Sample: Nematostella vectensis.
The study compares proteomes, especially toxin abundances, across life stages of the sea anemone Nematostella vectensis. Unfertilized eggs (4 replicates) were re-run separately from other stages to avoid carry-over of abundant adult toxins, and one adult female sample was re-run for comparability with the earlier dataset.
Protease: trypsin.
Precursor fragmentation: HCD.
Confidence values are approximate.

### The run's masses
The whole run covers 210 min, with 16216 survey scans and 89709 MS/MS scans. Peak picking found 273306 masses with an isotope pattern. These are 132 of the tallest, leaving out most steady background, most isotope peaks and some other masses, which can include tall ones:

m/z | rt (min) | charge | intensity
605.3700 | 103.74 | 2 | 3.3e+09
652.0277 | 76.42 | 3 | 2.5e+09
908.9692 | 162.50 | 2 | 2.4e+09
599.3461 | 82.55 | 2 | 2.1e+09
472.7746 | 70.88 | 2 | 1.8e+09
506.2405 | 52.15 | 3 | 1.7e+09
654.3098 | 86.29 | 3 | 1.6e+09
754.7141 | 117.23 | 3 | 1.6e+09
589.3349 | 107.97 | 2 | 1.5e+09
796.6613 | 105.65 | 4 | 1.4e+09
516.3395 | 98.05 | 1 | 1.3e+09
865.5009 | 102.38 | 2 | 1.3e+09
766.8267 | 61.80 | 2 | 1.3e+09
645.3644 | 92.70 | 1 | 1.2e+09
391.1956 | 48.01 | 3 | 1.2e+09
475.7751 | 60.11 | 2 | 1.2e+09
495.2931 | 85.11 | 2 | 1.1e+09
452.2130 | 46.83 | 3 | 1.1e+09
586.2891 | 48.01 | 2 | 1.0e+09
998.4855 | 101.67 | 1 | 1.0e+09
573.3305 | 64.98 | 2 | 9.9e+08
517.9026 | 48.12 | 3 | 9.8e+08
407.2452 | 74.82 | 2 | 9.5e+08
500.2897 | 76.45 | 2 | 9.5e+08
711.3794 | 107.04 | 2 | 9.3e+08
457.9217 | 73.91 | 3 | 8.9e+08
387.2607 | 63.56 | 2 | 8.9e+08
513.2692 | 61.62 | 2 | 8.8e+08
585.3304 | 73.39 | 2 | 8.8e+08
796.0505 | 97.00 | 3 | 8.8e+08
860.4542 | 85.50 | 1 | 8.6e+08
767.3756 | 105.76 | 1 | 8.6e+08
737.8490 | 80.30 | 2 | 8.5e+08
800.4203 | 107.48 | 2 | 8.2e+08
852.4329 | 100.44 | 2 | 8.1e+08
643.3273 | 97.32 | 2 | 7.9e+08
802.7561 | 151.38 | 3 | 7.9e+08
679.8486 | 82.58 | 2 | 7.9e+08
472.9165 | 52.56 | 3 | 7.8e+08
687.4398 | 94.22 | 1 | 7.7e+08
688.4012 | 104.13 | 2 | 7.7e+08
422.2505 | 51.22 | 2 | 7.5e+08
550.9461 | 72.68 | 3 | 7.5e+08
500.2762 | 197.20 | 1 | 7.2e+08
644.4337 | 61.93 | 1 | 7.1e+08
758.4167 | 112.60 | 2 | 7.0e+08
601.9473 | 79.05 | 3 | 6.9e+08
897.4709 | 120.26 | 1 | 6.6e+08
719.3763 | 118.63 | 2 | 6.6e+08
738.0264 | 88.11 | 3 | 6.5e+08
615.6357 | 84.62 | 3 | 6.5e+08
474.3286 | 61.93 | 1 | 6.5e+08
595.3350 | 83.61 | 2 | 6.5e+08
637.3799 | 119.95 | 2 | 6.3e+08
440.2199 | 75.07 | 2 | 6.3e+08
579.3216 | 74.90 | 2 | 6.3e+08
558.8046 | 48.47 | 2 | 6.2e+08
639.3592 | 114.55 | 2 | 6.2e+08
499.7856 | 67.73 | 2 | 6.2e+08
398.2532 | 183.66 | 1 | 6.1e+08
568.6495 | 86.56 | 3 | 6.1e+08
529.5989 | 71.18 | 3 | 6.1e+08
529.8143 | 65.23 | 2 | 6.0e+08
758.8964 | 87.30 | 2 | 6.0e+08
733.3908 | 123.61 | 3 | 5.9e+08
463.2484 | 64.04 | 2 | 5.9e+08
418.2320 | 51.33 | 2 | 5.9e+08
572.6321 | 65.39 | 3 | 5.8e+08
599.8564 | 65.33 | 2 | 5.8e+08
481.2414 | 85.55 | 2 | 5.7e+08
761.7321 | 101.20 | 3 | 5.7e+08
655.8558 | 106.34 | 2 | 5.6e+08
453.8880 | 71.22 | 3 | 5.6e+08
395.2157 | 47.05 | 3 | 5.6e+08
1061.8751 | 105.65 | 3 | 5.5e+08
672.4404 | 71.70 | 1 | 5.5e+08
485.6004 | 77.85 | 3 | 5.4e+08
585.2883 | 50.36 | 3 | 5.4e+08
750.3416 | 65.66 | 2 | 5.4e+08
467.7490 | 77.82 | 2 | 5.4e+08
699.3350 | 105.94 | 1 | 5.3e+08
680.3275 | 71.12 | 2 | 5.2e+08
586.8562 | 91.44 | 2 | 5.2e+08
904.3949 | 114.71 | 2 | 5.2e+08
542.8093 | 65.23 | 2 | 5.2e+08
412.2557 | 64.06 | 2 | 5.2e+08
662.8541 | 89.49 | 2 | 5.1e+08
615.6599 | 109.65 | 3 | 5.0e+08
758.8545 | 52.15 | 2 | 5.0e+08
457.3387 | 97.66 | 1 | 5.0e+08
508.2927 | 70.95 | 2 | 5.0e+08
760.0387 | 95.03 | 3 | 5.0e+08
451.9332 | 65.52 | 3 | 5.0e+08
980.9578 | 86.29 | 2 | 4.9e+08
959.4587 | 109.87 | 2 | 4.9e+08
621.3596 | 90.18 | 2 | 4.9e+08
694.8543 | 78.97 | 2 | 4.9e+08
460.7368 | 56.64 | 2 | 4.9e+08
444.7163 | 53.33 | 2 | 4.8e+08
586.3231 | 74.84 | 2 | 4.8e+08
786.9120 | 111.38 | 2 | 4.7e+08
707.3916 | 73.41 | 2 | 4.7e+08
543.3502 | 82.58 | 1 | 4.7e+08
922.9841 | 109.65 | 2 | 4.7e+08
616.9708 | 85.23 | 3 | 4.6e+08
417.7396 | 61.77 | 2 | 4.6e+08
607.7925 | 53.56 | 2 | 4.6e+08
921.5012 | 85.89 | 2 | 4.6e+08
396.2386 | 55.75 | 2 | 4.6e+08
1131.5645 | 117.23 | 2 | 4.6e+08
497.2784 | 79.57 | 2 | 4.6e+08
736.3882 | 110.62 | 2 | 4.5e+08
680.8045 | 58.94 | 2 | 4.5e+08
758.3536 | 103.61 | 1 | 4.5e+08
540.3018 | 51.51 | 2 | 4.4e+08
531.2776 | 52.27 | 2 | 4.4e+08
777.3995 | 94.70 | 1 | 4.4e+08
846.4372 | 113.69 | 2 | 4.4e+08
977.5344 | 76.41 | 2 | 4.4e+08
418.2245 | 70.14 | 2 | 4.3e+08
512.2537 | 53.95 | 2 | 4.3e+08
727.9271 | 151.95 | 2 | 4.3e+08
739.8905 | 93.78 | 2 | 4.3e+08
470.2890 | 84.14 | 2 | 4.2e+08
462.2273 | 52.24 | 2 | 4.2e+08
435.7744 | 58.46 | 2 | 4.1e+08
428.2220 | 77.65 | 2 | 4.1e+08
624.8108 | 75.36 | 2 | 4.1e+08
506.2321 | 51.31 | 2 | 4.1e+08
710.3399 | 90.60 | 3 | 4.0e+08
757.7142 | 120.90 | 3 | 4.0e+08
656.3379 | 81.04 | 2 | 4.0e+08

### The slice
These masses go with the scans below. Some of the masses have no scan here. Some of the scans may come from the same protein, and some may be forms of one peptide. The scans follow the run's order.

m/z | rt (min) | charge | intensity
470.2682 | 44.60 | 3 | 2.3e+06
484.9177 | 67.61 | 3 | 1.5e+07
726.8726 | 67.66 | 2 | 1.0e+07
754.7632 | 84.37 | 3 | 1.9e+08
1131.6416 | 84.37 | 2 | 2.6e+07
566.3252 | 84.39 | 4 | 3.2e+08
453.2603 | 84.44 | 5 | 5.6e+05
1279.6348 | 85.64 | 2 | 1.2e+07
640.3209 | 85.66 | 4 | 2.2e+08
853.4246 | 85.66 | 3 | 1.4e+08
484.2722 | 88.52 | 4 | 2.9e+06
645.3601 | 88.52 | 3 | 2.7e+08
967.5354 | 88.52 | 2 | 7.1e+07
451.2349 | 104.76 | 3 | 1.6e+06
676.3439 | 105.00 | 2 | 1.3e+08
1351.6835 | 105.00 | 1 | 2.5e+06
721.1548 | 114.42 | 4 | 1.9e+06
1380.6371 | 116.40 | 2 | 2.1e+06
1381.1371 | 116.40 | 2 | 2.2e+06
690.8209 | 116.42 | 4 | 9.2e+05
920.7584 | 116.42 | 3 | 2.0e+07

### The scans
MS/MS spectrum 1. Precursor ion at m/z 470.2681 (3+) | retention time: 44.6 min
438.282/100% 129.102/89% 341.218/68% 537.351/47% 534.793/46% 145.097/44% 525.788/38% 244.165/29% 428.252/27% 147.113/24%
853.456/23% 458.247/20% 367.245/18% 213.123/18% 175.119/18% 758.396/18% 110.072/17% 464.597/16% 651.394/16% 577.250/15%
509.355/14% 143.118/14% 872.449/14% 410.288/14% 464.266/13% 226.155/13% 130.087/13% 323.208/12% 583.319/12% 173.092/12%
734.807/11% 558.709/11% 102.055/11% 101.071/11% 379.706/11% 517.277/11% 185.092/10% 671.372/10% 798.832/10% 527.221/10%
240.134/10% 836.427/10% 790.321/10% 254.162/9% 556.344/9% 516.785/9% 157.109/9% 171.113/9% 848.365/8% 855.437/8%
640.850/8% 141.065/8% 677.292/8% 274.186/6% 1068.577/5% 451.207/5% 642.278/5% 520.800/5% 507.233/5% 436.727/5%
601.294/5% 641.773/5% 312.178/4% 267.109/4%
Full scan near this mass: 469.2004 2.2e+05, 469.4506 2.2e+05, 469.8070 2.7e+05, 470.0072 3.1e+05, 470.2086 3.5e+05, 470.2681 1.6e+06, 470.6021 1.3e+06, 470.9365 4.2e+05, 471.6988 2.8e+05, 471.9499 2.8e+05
Peptide matches:
* RPLAVNSDKSPPK (confidence 0.99)
From: Nucleophosmin (NEMVEDRAFT_v1g241784, A7RZK8)
What each peak is: 129.10 y1-H2O, 130.09 y1-NH3, 147.11 y1, 171.11 y3^2, 175.12 b3-H2O^2, 185.09 internal-SP, 226.16 y2-H2O, 244.17 y2, 254.16 b2, 323.21 y3-H2O, 341.22 y3, 367.25 b3, 379.71 y7^2, 410.29 a4, 428.25 y4, 436.73 y8^2, 438.28 b4, 464.27 precursor-H2O^3, 464.60 precursor-NH3^3, 509.36 a5, 525.79 b10-H2O^2, 534.79 b10^2, 537.35 b5, 556.34 y5, 583.32 b11^2, 651.39 b6, 671.37 y6, 836.43 b8-NH3, 853.46 b8, 872.45 y8, 1068.58 b10

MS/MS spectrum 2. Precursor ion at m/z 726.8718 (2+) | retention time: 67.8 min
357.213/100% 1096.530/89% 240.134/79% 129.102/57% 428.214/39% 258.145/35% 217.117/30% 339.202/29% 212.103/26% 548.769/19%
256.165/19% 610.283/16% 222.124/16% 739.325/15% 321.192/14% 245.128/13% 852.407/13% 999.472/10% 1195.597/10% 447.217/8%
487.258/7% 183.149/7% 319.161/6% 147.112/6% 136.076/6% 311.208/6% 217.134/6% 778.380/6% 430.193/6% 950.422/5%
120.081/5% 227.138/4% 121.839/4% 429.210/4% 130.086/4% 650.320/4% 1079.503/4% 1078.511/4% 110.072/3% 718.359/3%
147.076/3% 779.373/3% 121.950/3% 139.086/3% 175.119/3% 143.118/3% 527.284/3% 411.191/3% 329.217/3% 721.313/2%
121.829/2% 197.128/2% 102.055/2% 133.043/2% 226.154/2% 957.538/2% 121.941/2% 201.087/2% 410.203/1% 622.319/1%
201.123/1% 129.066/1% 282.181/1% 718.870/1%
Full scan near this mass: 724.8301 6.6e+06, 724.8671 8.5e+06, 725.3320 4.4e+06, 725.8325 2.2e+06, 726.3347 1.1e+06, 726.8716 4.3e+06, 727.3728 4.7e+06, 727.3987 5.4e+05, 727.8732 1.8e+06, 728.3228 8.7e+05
Peptide matches:
* EKVPFIEYQGDK (confidence 0.99)
From: Failed axon connections homolog (NEMVEDRAFT_v1g98829, A7RZI7)
What each peak is: 102.06 a1, 120.08 Imm-F, 129.10 y1-H2O, 130.09 y1-NH3, 136.08 Imm-Y, 147.11 y1, 197.13 internal-VP, 217.13 internal-PF-CO, 240.13 b2-H2O, 245.13 internal-PF, 258.15 b2, 319.16 y3, 329.22 a3, 339.20 b3-H2O, 357.21 b3, 429.21 y4-H2O, 430.19 y4-NH3, 447.22 y4, 487.26 internal-PFIE, 548.77 y9^2, 610.28 y5, 650.32 internal-PFIEY, 718.36 precursor-NH3^2, 721.31 y6-H2O, 739.33 y6, 778.38 internal-PFIEYQ, 852.41 y7, 999.47 y8, 1078.51 y9-H2O, 1079.50 y9-NH3, 1096.53 y9, 1195.60 y10

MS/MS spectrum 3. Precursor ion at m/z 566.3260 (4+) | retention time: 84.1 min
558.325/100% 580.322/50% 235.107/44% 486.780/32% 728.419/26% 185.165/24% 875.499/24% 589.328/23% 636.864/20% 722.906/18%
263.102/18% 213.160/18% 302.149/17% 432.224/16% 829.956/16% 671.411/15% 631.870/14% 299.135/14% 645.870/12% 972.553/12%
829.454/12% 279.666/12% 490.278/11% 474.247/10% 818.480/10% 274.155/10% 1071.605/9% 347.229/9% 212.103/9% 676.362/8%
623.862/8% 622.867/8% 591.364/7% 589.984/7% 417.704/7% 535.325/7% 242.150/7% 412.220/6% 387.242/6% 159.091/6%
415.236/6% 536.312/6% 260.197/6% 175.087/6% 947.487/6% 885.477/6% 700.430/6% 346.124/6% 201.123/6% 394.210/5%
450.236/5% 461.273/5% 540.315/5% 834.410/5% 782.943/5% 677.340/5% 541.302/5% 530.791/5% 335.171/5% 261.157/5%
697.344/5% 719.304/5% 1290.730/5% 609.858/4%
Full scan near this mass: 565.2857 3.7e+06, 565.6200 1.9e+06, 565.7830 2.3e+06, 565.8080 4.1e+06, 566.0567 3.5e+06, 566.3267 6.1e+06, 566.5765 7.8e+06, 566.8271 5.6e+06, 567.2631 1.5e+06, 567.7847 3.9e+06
Peptide matches:
* VILHQHPPGPTIPGFLPNSLK (confidence 0.99)
From: Failed axon connections homolog (NEMVEDRAFT_v1g98829, A7RZI7)
What each peak is: 185.17 a2, 201.12 internal-SL, 212.10 internal-PN, 213.16 b2, 260.20 y2, 279.67 y5^2, 299.14 internal-PNS, 302.15 internal-PGF, 347.23 y3, 412.22 internal-LPNS, 415.24 internal-IPGF, 450.24 internal-PPGPT, 461.27 y4, 486.78 y9^2, 490.28 b9^2, 540.32 y5-H2O, 541.30 y5-NH3, 558.33 y5, 580.32 b11-H2O^2, 589.33 b11^2, 591.36 b5, 636.86 b12-H2O^2, 645.87 b12^2, 671.41 y6, 700.43 a6, 722.91 b14^2, 728.42 b6, 818.48 y7, 875.50 y8, 972.55 y9, 1290.73 b12

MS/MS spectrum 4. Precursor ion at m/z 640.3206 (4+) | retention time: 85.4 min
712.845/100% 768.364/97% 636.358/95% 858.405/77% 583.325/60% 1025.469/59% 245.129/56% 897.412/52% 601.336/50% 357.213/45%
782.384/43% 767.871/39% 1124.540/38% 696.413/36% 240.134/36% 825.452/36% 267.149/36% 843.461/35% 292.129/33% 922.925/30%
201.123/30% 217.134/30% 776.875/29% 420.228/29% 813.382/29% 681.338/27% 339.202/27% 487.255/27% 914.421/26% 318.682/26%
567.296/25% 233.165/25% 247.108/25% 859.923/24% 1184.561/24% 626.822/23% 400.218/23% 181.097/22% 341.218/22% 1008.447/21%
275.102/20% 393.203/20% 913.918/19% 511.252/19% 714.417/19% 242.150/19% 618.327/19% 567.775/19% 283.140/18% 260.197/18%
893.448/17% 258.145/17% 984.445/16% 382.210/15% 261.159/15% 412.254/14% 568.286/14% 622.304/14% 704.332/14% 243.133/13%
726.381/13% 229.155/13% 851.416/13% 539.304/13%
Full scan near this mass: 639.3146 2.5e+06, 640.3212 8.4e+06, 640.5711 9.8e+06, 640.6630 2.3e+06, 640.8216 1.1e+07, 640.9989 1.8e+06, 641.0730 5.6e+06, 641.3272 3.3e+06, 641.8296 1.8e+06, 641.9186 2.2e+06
Peptide matches:
* EKVPFIEYQGDKVQDTNFC[Carbamidomethyl]IK (confidence 0.99)
From: Failed axon connections homolog (NEMVEDRAFT_v1g98829, A7RZI7)
What each peak is: 217.13 internal-PF-CO, 233.17 internal-FI-CO, 240.13 b2-H2O, 243.13 internal-IE, 245.13 internal-PF, 258.15 b2, 260.20 y2, 261.16 internal-FI, 292.13 internal-YQ, 339.20 b3-H2O, 357.21 b3, 400.22 internal-GDKV, 420.23 y3, 487.26 internal-PFIE, 567.30 y4, 583.33 b5-H2O, 601.34 b5, 626.82 y10^2, 681.34 y5, 696.41 b6-H2O, 704.33 y12-NH3^2, 712.85 y12^2, 714.42 b6, 767.87 y13-H2O^2, 768.36 y13-NH3^2, 776.88 y13^2, 782.38 y6, 825.45 b7-H2O, 843.46 b7, 858.41 y14^2, 897.41 y7, 913.92 y15-H2O^2, 914.42 y15-NH3^2, 922.93 y15^2, 1008.45 y8-NH3, 1025.47 y8, 1124.54 y9

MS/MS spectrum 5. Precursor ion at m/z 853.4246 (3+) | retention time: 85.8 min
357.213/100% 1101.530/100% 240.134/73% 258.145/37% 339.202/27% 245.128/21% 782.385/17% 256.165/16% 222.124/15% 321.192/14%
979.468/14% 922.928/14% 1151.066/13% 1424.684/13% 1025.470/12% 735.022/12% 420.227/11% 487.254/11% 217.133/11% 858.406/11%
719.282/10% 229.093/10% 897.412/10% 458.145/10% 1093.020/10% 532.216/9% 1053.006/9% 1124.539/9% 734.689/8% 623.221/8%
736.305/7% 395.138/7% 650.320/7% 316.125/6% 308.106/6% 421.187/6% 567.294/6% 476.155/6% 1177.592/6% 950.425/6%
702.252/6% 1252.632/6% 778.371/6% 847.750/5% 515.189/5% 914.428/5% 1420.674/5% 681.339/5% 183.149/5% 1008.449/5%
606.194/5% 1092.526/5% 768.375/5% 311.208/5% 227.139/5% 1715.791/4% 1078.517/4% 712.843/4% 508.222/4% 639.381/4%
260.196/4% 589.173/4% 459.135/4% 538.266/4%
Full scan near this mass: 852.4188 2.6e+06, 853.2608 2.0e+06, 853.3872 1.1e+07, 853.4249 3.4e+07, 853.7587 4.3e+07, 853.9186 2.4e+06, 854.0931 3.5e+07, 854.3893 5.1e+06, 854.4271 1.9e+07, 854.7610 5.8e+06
Same neutral mass as scan 4, in a different charge state and at about the same time. Recurring here: scan 4's y5, y6, y7, y8, y9, y12^2, y14^2 and y15^2.
Peptide matches:
* EKVPFIEYQGDKVQDTNFC[Carbamidomethyl]IK (confidence 0.99)
From: Failed axon connections homolog (NEMVEDRAFT_v1g98829, A7RZI7)
What each peak is: 217.13 internal-PF-CO, 240.13 b2-H2O, 245.13 internal-PF, 258.15 b2, 260.20 y2, 308.11 internal-FC[Carbamidomethyl], 339.20 b3-H2O, 357.21 b3, 420.23 y3, 421.19 internal-FC[Carbamidomethyl]I, 487.25 internal-PFIE, 567.29 y4, 650.32 internal-PFIEY, 681.34 y5, 712.84 y12^2, 734.69 y18^3, 735.02 y18^3 M+1, 778.37 internal-PFIEYQ, 782.39 y6, 847.75 precursor-NH3^3, 858.41 y14^2, 897.41 y7, 922.93 y15^2, 979.47 y16^2, 1008.45 y8-NH3, 1025.47 y8, 1053.01 y17^2, 1092.53 y18-H2O^2, 1093.02 y18-NH3^2, 1101.53 y18^2, 1124.54 y9, 1151.07 y19^2, 1252.63 y10, 1424.68 y12, 1715.79 y14

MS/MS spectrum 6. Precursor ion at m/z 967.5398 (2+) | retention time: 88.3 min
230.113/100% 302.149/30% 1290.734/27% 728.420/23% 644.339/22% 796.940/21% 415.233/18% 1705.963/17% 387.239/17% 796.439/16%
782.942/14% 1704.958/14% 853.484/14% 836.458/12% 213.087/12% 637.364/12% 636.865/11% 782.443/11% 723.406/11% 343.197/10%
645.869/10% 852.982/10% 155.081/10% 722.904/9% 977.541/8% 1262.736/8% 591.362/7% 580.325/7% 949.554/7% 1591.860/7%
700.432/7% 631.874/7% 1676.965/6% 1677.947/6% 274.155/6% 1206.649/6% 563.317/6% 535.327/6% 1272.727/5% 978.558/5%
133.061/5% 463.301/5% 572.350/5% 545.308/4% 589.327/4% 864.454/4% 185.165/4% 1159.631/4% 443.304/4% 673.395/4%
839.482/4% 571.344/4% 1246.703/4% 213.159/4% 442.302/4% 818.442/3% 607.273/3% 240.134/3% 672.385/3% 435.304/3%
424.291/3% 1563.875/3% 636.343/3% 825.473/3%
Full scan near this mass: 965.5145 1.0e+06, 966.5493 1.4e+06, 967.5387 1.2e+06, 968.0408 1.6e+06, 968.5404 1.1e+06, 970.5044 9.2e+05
Relative to scan 3, this peptide measures about 328.21 Da lighter. Recurring here: that scan's b2, b5, b6, b11^2, b12, b12^2 and b14^2. Shifted by that mass: scan 3's y4 to 133.06 (y1 here), y5 to 230.11 (y2 here), y6 to 343.20 (y3 here), y9 to 644.34 (y6 here).
Peptide matches:
* VILHQHPPGPTIPGFLPN (confidence 0.99)
From: Failed axon connections homolog (NEMVEDRAFT_v1g98829, A7RZI7)
What each peak is: 133.06 y1, 155.08 internal-PG, 185.17 a2, 213.09 y2-NH3, 213.16 b2, 230.11 y2, 302.15 internal-PGF, 343.20 y3, 415.23 internal-IPGF, 463.30 b4, 563.32 internal-PPGPTI, 580.33 b11-H2O^2, 589.33 b11^2, 591.36 b5, 636.87 b12-H2O^2, 637.36 b12-H2O^2 M+1, 644.34 y6, 645.87 b12^2, 722.90 b14^2, 723.41 b14^2 M+1, 728.42 b6, 796.44 b15^2, 796.94 b15^2 M+1, 825.47 b7, 852.98 b16^2, 853.48 b16^2 M+1, 1159.63 b11-H2O, 1206.65 y12, 1262.74 a12, 1272.73 b12-H2O, 1290.73 b12, 1563.88 a15, 1591.86 b15, 1676.97 a16, 1704.96 b16, 1705.96 b16 M+1

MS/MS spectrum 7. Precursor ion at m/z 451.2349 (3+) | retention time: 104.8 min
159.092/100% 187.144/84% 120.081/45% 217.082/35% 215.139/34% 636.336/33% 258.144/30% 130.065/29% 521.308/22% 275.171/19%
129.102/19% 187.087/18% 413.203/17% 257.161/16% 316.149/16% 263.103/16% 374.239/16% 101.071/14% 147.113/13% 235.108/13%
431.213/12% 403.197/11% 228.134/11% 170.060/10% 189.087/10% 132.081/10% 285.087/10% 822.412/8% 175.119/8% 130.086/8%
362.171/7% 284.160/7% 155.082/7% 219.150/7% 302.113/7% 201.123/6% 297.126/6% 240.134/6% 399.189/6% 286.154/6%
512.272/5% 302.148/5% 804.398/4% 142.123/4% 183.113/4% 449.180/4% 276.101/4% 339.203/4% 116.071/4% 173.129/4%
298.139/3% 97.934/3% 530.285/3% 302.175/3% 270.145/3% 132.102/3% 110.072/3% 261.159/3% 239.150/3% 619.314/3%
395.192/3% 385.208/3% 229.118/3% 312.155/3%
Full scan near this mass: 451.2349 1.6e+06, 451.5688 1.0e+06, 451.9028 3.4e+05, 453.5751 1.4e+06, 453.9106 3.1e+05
Peptide matches:
* TISEVWDFVQK (confidence 0.99)
From: Nucleophosmin (NEMVEDRAFT_v1g241784, A7RZK8)
What each peak is: 101.07 Imm-Q, 120.08 Imm-F, 129.10 y1-H2O, 130.09 y1-NH3, 147.11 y1, 159.09 Imm-W, 173.13 internal-IS-CO, 183.11 internal-IS-H2O, 187.14 a2, 189.09 internal-SE-CO, 201.12 internal-IS, 215.14 b2, 217.08 internal-SE, 228.13 internal-VQ, 229.12 internal-EV, 235.11 internal-DF-CO, 257.16 y2-H2O, 258.14 y2-NH3, 261.16 y4^2, 263.10 internal-DF, 275.17 y2, 284.16 b3-H2O, 286.15 internal-VW, 298.14 internal-SEV-H2O, 302.11 internal-WD, 302.18 b3, 316.15 internal-SEV, 362.17 internal-DFV, 374.24 y3, 403.20 y6-NH3^2, 413.20 b4-H2O, 431.21 b4, 449.18 internal-WDF, 512.27 b5-H2O, 521.31 y4, 530.29 b5, 619.31 y5-NH3, 636.34 y5, 804.40 y6-H2O, 822.41 y6

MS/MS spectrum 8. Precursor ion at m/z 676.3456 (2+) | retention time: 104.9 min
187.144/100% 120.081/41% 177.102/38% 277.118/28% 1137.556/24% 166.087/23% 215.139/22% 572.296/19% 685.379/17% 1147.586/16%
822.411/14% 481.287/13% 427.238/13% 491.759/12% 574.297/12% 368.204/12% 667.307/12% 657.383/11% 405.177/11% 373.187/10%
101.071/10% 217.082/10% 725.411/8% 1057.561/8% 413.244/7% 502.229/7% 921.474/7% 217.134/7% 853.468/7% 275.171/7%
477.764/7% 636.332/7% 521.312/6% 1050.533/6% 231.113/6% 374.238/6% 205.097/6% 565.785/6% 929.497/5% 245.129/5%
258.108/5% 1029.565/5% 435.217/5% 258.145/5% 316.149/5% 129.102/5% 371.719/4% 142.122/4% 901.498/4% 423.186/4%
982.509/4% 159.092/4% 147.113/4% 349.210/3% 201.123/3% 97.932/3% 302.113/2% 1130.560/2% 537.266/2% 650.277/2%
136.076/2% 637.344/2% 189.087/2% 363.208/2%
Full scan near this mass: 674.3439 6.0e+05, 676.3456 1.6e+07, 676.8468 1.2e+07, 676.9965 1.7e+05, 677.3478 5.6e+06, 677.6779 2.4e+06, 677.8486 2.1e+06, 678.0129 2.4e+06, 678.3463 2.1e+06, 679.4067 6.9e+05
The same neutral mass as scan 7, in a different charge state and at about the same time. Shared peaks include that scan's b2, y1, y2, y3, y4, y5 and y6.
Peptide matches:
* TISEVWDFVQK (confidence 0.99)
From: Nucleophosmin (NEMVEDRAFT_v1g241784, A7RZK8)
What each peak is: 101.07 Imm-Q, 120.08 Imm-F, 129.10 y1-H2O, 147.11 y1, 159.09 Imm-W, 187.14 a2, 215.14 b2, 258.15 y2-NH3, 275.17 y2, 316.15 internal-SEV, 374.24 y3, 502.23 internal-SEVW, 521.31 y4, 636.33 y5, 822.41 y6, 921.47 y7, 1050.53 y8, 1137.56 y9

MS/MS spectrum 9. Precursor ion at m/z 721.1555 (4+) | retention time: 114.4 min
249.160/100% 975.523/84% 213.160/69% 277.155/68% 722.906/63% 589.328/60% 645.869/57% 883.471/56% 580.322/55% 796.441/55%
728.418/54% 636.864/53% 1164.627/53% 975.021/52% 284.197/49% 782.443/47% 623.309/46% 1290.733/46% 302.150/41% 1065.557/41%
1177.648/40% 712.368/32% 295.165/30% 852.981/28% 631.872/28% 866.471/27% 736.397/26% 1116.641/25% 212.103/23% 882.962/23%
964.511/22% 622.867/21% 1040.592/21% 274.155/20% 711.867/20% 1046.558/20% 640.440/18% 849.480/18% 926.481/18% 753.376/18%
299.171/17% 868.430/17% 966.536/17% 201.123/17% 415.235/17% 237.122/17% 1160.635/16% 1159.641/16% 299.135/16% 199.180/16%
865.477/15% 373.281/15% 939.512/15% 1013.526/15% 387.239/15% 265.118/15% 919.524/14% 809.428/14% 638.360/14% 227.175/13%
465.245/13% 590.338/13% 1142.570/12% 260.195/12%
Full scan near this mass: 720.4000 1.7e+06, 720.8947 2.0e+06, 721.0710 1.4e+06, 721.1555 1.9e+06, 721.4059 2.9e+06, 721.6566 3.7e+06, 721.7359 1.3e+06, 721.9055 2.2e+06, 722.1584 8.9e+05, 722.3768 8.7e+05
Against scan 3, this peptide measures about 619.32 Da heavier. Shared peaks include that scan's b2, b6, b11^2, b12, b12^2 and b14^2.
Peptide matches:
* VILHQHPPGPTIPGFLPNSLKLETYL (confidence 0.90)
From: Failed axon connections homolog (NEMVEDRAFT_v1g98829, A7RZI7)
What each peak is: 213.16 b2, 277.16 y2-H2O, 295.17 y2, 299.14 internal-PNS, 302.15 internal-PGF, 415.24 internal-IPGF, 580.32 b11-H2O^2, 589.33 b11^2, 636.86 b12-H2O^2, 645.87 b12^2, 722.91 b14^2, 728.42 b6, 796.44 b15^2, 852.98 b16^2, 1159.64 b11-H2O, 1160.64 b11-H2O M+1, 1177.65 b11, 1290.73 b12

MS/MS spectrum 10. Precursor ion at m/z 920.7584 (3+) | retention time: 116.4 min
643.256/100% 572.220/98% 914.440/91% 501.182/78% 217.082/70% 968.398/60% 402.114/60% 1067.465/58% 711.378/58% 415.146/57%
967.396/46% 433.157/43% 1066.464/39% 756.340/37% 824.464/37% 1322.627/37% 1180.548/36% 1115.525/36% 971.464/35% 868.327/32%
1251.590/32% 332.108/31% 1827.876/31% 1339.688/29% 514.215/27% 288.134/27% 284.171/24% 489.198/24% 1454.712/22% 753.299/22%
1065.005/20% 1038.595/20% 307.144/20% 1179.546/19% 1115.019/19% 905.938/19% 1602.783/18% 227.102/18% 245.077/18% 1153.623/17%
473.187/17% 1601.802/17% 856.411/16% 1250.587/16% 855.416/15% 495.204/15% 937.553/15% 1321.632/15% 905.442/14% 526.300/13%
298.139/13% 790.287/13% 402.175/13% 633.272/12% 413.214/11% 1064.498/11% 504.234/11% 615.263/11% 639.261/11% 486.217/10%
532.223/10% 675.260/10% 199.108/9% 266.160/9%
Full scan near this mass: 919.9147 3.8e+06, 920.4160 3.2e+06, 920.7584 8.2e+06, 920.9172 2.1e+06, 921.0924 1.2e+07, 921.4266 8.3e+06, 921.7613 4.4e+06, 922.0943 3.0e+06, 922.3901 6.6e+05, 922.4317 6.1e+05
Peptide matches:
* SEDTVTWNPEFDGEDTLLGQIEHK (confidence 0.99)
From: Nucleophosmin (NEMVEDRAFT_v1g241784, A7RZK8)
What each peak is: 217.08 b2, 266.16 y2-H2O, 284.17 y2, 332.11 b3, 402.18 internal-TWN, 413.21 y3, 415.15 b4-H2O, 433.16 b4, 489.20 internal-PEFD, 504.23 a5, 514.22 b5-H2O, 526.30 y4, 532.22 b5, 615.26 b6-H2O, 633.27 b6, 675.26 internal-PEFDGE, 711.38 y6, 824.46 y7, 905.44 y16-H2O^2, 905.94 y16-NH3^2, 914.44 y16^2, 937.55 y8, 971.46 y17^2, 1038.60 y9, 1064.50 y18^2, 1065.01 y18^2 M+1, 1115.02 y19^2, 1115.53 y19^2 M+1, 1153.62 y10, 1339.69 y12, 1454.71 y13, 1827.88 y16

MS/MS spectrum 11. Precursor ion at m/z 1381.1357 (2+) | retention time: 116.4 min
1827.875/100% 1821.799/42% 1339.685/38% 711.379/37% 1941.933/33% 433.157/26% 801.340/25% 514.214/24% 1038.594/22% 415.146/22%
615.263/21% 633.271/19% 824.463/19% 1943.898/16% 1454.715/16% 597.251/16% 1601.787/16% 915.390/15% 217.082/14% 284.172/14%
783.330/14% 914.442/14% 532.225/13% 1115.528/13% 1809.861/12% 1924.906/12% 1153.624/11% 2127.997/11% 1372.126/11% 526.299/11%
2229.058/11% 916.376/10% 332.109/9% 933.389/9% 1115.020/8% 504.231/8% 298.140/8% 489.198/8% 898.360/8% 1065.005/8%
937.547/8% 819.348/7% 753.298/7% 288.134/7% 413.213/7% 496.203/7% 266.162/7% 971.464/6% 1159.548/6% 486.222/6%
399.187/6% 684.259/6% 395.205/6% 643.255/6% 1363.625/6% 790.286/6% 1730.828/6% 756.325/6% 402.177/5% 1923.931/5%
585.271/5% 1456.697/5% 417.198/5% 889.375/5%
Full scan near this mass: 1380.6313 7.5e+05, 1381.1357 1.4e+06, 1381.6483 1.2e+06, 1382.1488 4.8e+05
Peptide matches:
* SEDTVTWNPEFDGEDTLLGQIEHK at M+1 (confidence 0.99)
From: Nucleophosmin (NEMVEDRAFT_v1g241784, A7RZK8)
What each peak is: 217.08 b2, 266.16 y2-H2O, 284.17 y2, 288.13 internal-TW, 332.11 b3, 395.21 y3-H2O, 402.18 internal-TWN, 413.21 y3, 415.15 b4-H2O, 417.20 internal-DTVT, 433.16 b4, 489.20 internal-PEFD, 504.23 a5, 514.21 b5-H2O, 526.30 y4, 532.23 b5, 615.26 b6-H2O, 633.27 b6, 711.38 y6, 801.34 b7-H2O, 819.35 b7, 824.46 y7, 914.44 y16^2, 915.39 b8-H2O, 916.38 b8-NH3, 933.39 b8, 937.55 y8, 971.46 y17^2, 1038.59 y9, 1115.02 y19^2, 1115.53 y19^2 M+1, 1153.62 y10, 1339.69 y12, 1372.13 precursor-NH3^2, 1454.72 y13, 1601.79 y14, 1730.83 y15, 1809.86 y16-H2O, 1827.88 y16, 1924.91 y17-NH3, 1941.93 y17, 2128.00 y18, 2229.06 y19

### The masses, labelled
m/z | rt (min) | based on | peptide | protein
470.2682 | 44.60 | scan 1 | RPLAVNSDKSPPK | Nucleophosmin (A7RZK8)
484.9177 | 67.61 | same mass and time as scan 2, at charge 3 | EKVPFIEYQGDK | Failed axon connections homolog (A7RZI7)
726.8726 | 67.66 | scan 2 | EKVPFIEYQGDK | Failed axon connections homolog (A7RZI7)
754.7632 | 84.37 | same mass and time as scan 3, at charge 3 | VILHQHPPGPTIPGFLPNSLK | Failed axon connections homolog (A7RZI7)
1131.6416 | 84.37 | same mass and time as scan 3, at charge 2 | VILHQHPPGPTIPGFLPNSLK | Failed axon connections homolog (A7RZI7)
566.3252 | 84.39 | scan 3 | VILHQHPPGPTIPGFLPNSLK | Failed axon connections homolog (A7RZI7)
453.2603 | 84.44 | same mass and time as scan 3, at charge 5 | VILHQHPPGPTIPGFLPNSLK | Failed axon connections homolog (A7RZI7)
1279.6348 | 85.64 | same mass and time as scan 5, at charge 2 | EKVPFIEYQGDKVQDTNFC[Carbamidomethyl]IK | Failed axon connections homolog (A7RZI7)
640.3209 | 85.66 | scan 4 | EKVPFIEYQGDKVQDTNFC[Carbamidomethyl]IK | Failed axon connections homolog (A7RZI7)
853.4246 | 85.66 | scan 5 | EKVPFIEYQGDKVQDTNFC[Carbamidomethyl]IK | Failed axon connections homolog (A7RZI7)
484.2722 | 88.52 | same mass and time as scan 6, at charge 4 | VILHQHPPGPTIPGFLPN | Failed axon connections homolog (A7RZI7)
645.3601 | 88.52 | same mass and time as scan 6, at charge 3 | VILHQHPPGPTIPGFLPN | Failed axon connections homolog (A7RZI7)
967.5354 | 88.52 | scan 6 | VILHQHPPGPTIPGFLPN | Failed axon connections homolog (A7RZI7)
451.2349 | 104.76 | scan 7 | TISEVWDFVQK | Nucleophosmin (A7RZK8)
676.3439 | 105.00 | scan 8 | TISEVWDFVQK | Nucleophosmin (A7RZK8)
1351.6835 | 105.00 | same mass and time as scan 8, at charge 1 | TISEVWDFVQK | Nucleophosmin (A7RZK8)
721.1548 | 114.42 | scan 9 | VILHQHPPGPTIPGFLPNSLKLETYL | Failed axon connections homolog (A7RZI7)
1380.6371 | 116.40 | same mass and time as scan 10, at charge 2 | SEDTVTWNPEFDGEDTLLGQIEHK | Nucleophosmin (A7RZK8)
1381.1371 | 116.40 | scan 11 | SEDTVTWNPEFDGEDTLLGQIEHK at M+1 | Nucleophosmin (A7RZK8)
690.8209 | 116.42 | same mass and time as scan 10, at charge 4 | SEDTVTWNPEFDGEDTLLGQIEHK | Nucleophosmin (A7RZK8)
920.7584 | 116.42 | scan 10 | SEDTVTWNPEFDGEDTLLGQIEHK | Nucleophosmin (A7RZK8)

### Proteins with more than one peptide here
- Scans 1, 7, 8, 10 and 11: 3 peptides of Nucleophosmin (NEMVEDRAFT_v1g241784, A7RZK8). These scans cover residues 17-40, 145-157 and 349-359 of its 362 residues.
- Scans 2, 3, 4, 5, 6 and 9: 5 peptides of Failed axon connections homolog (NEMVEDRAFT_v1g98829, A7RZI7). These scans cover residues 1-26 and 46-66 of its 230 residues.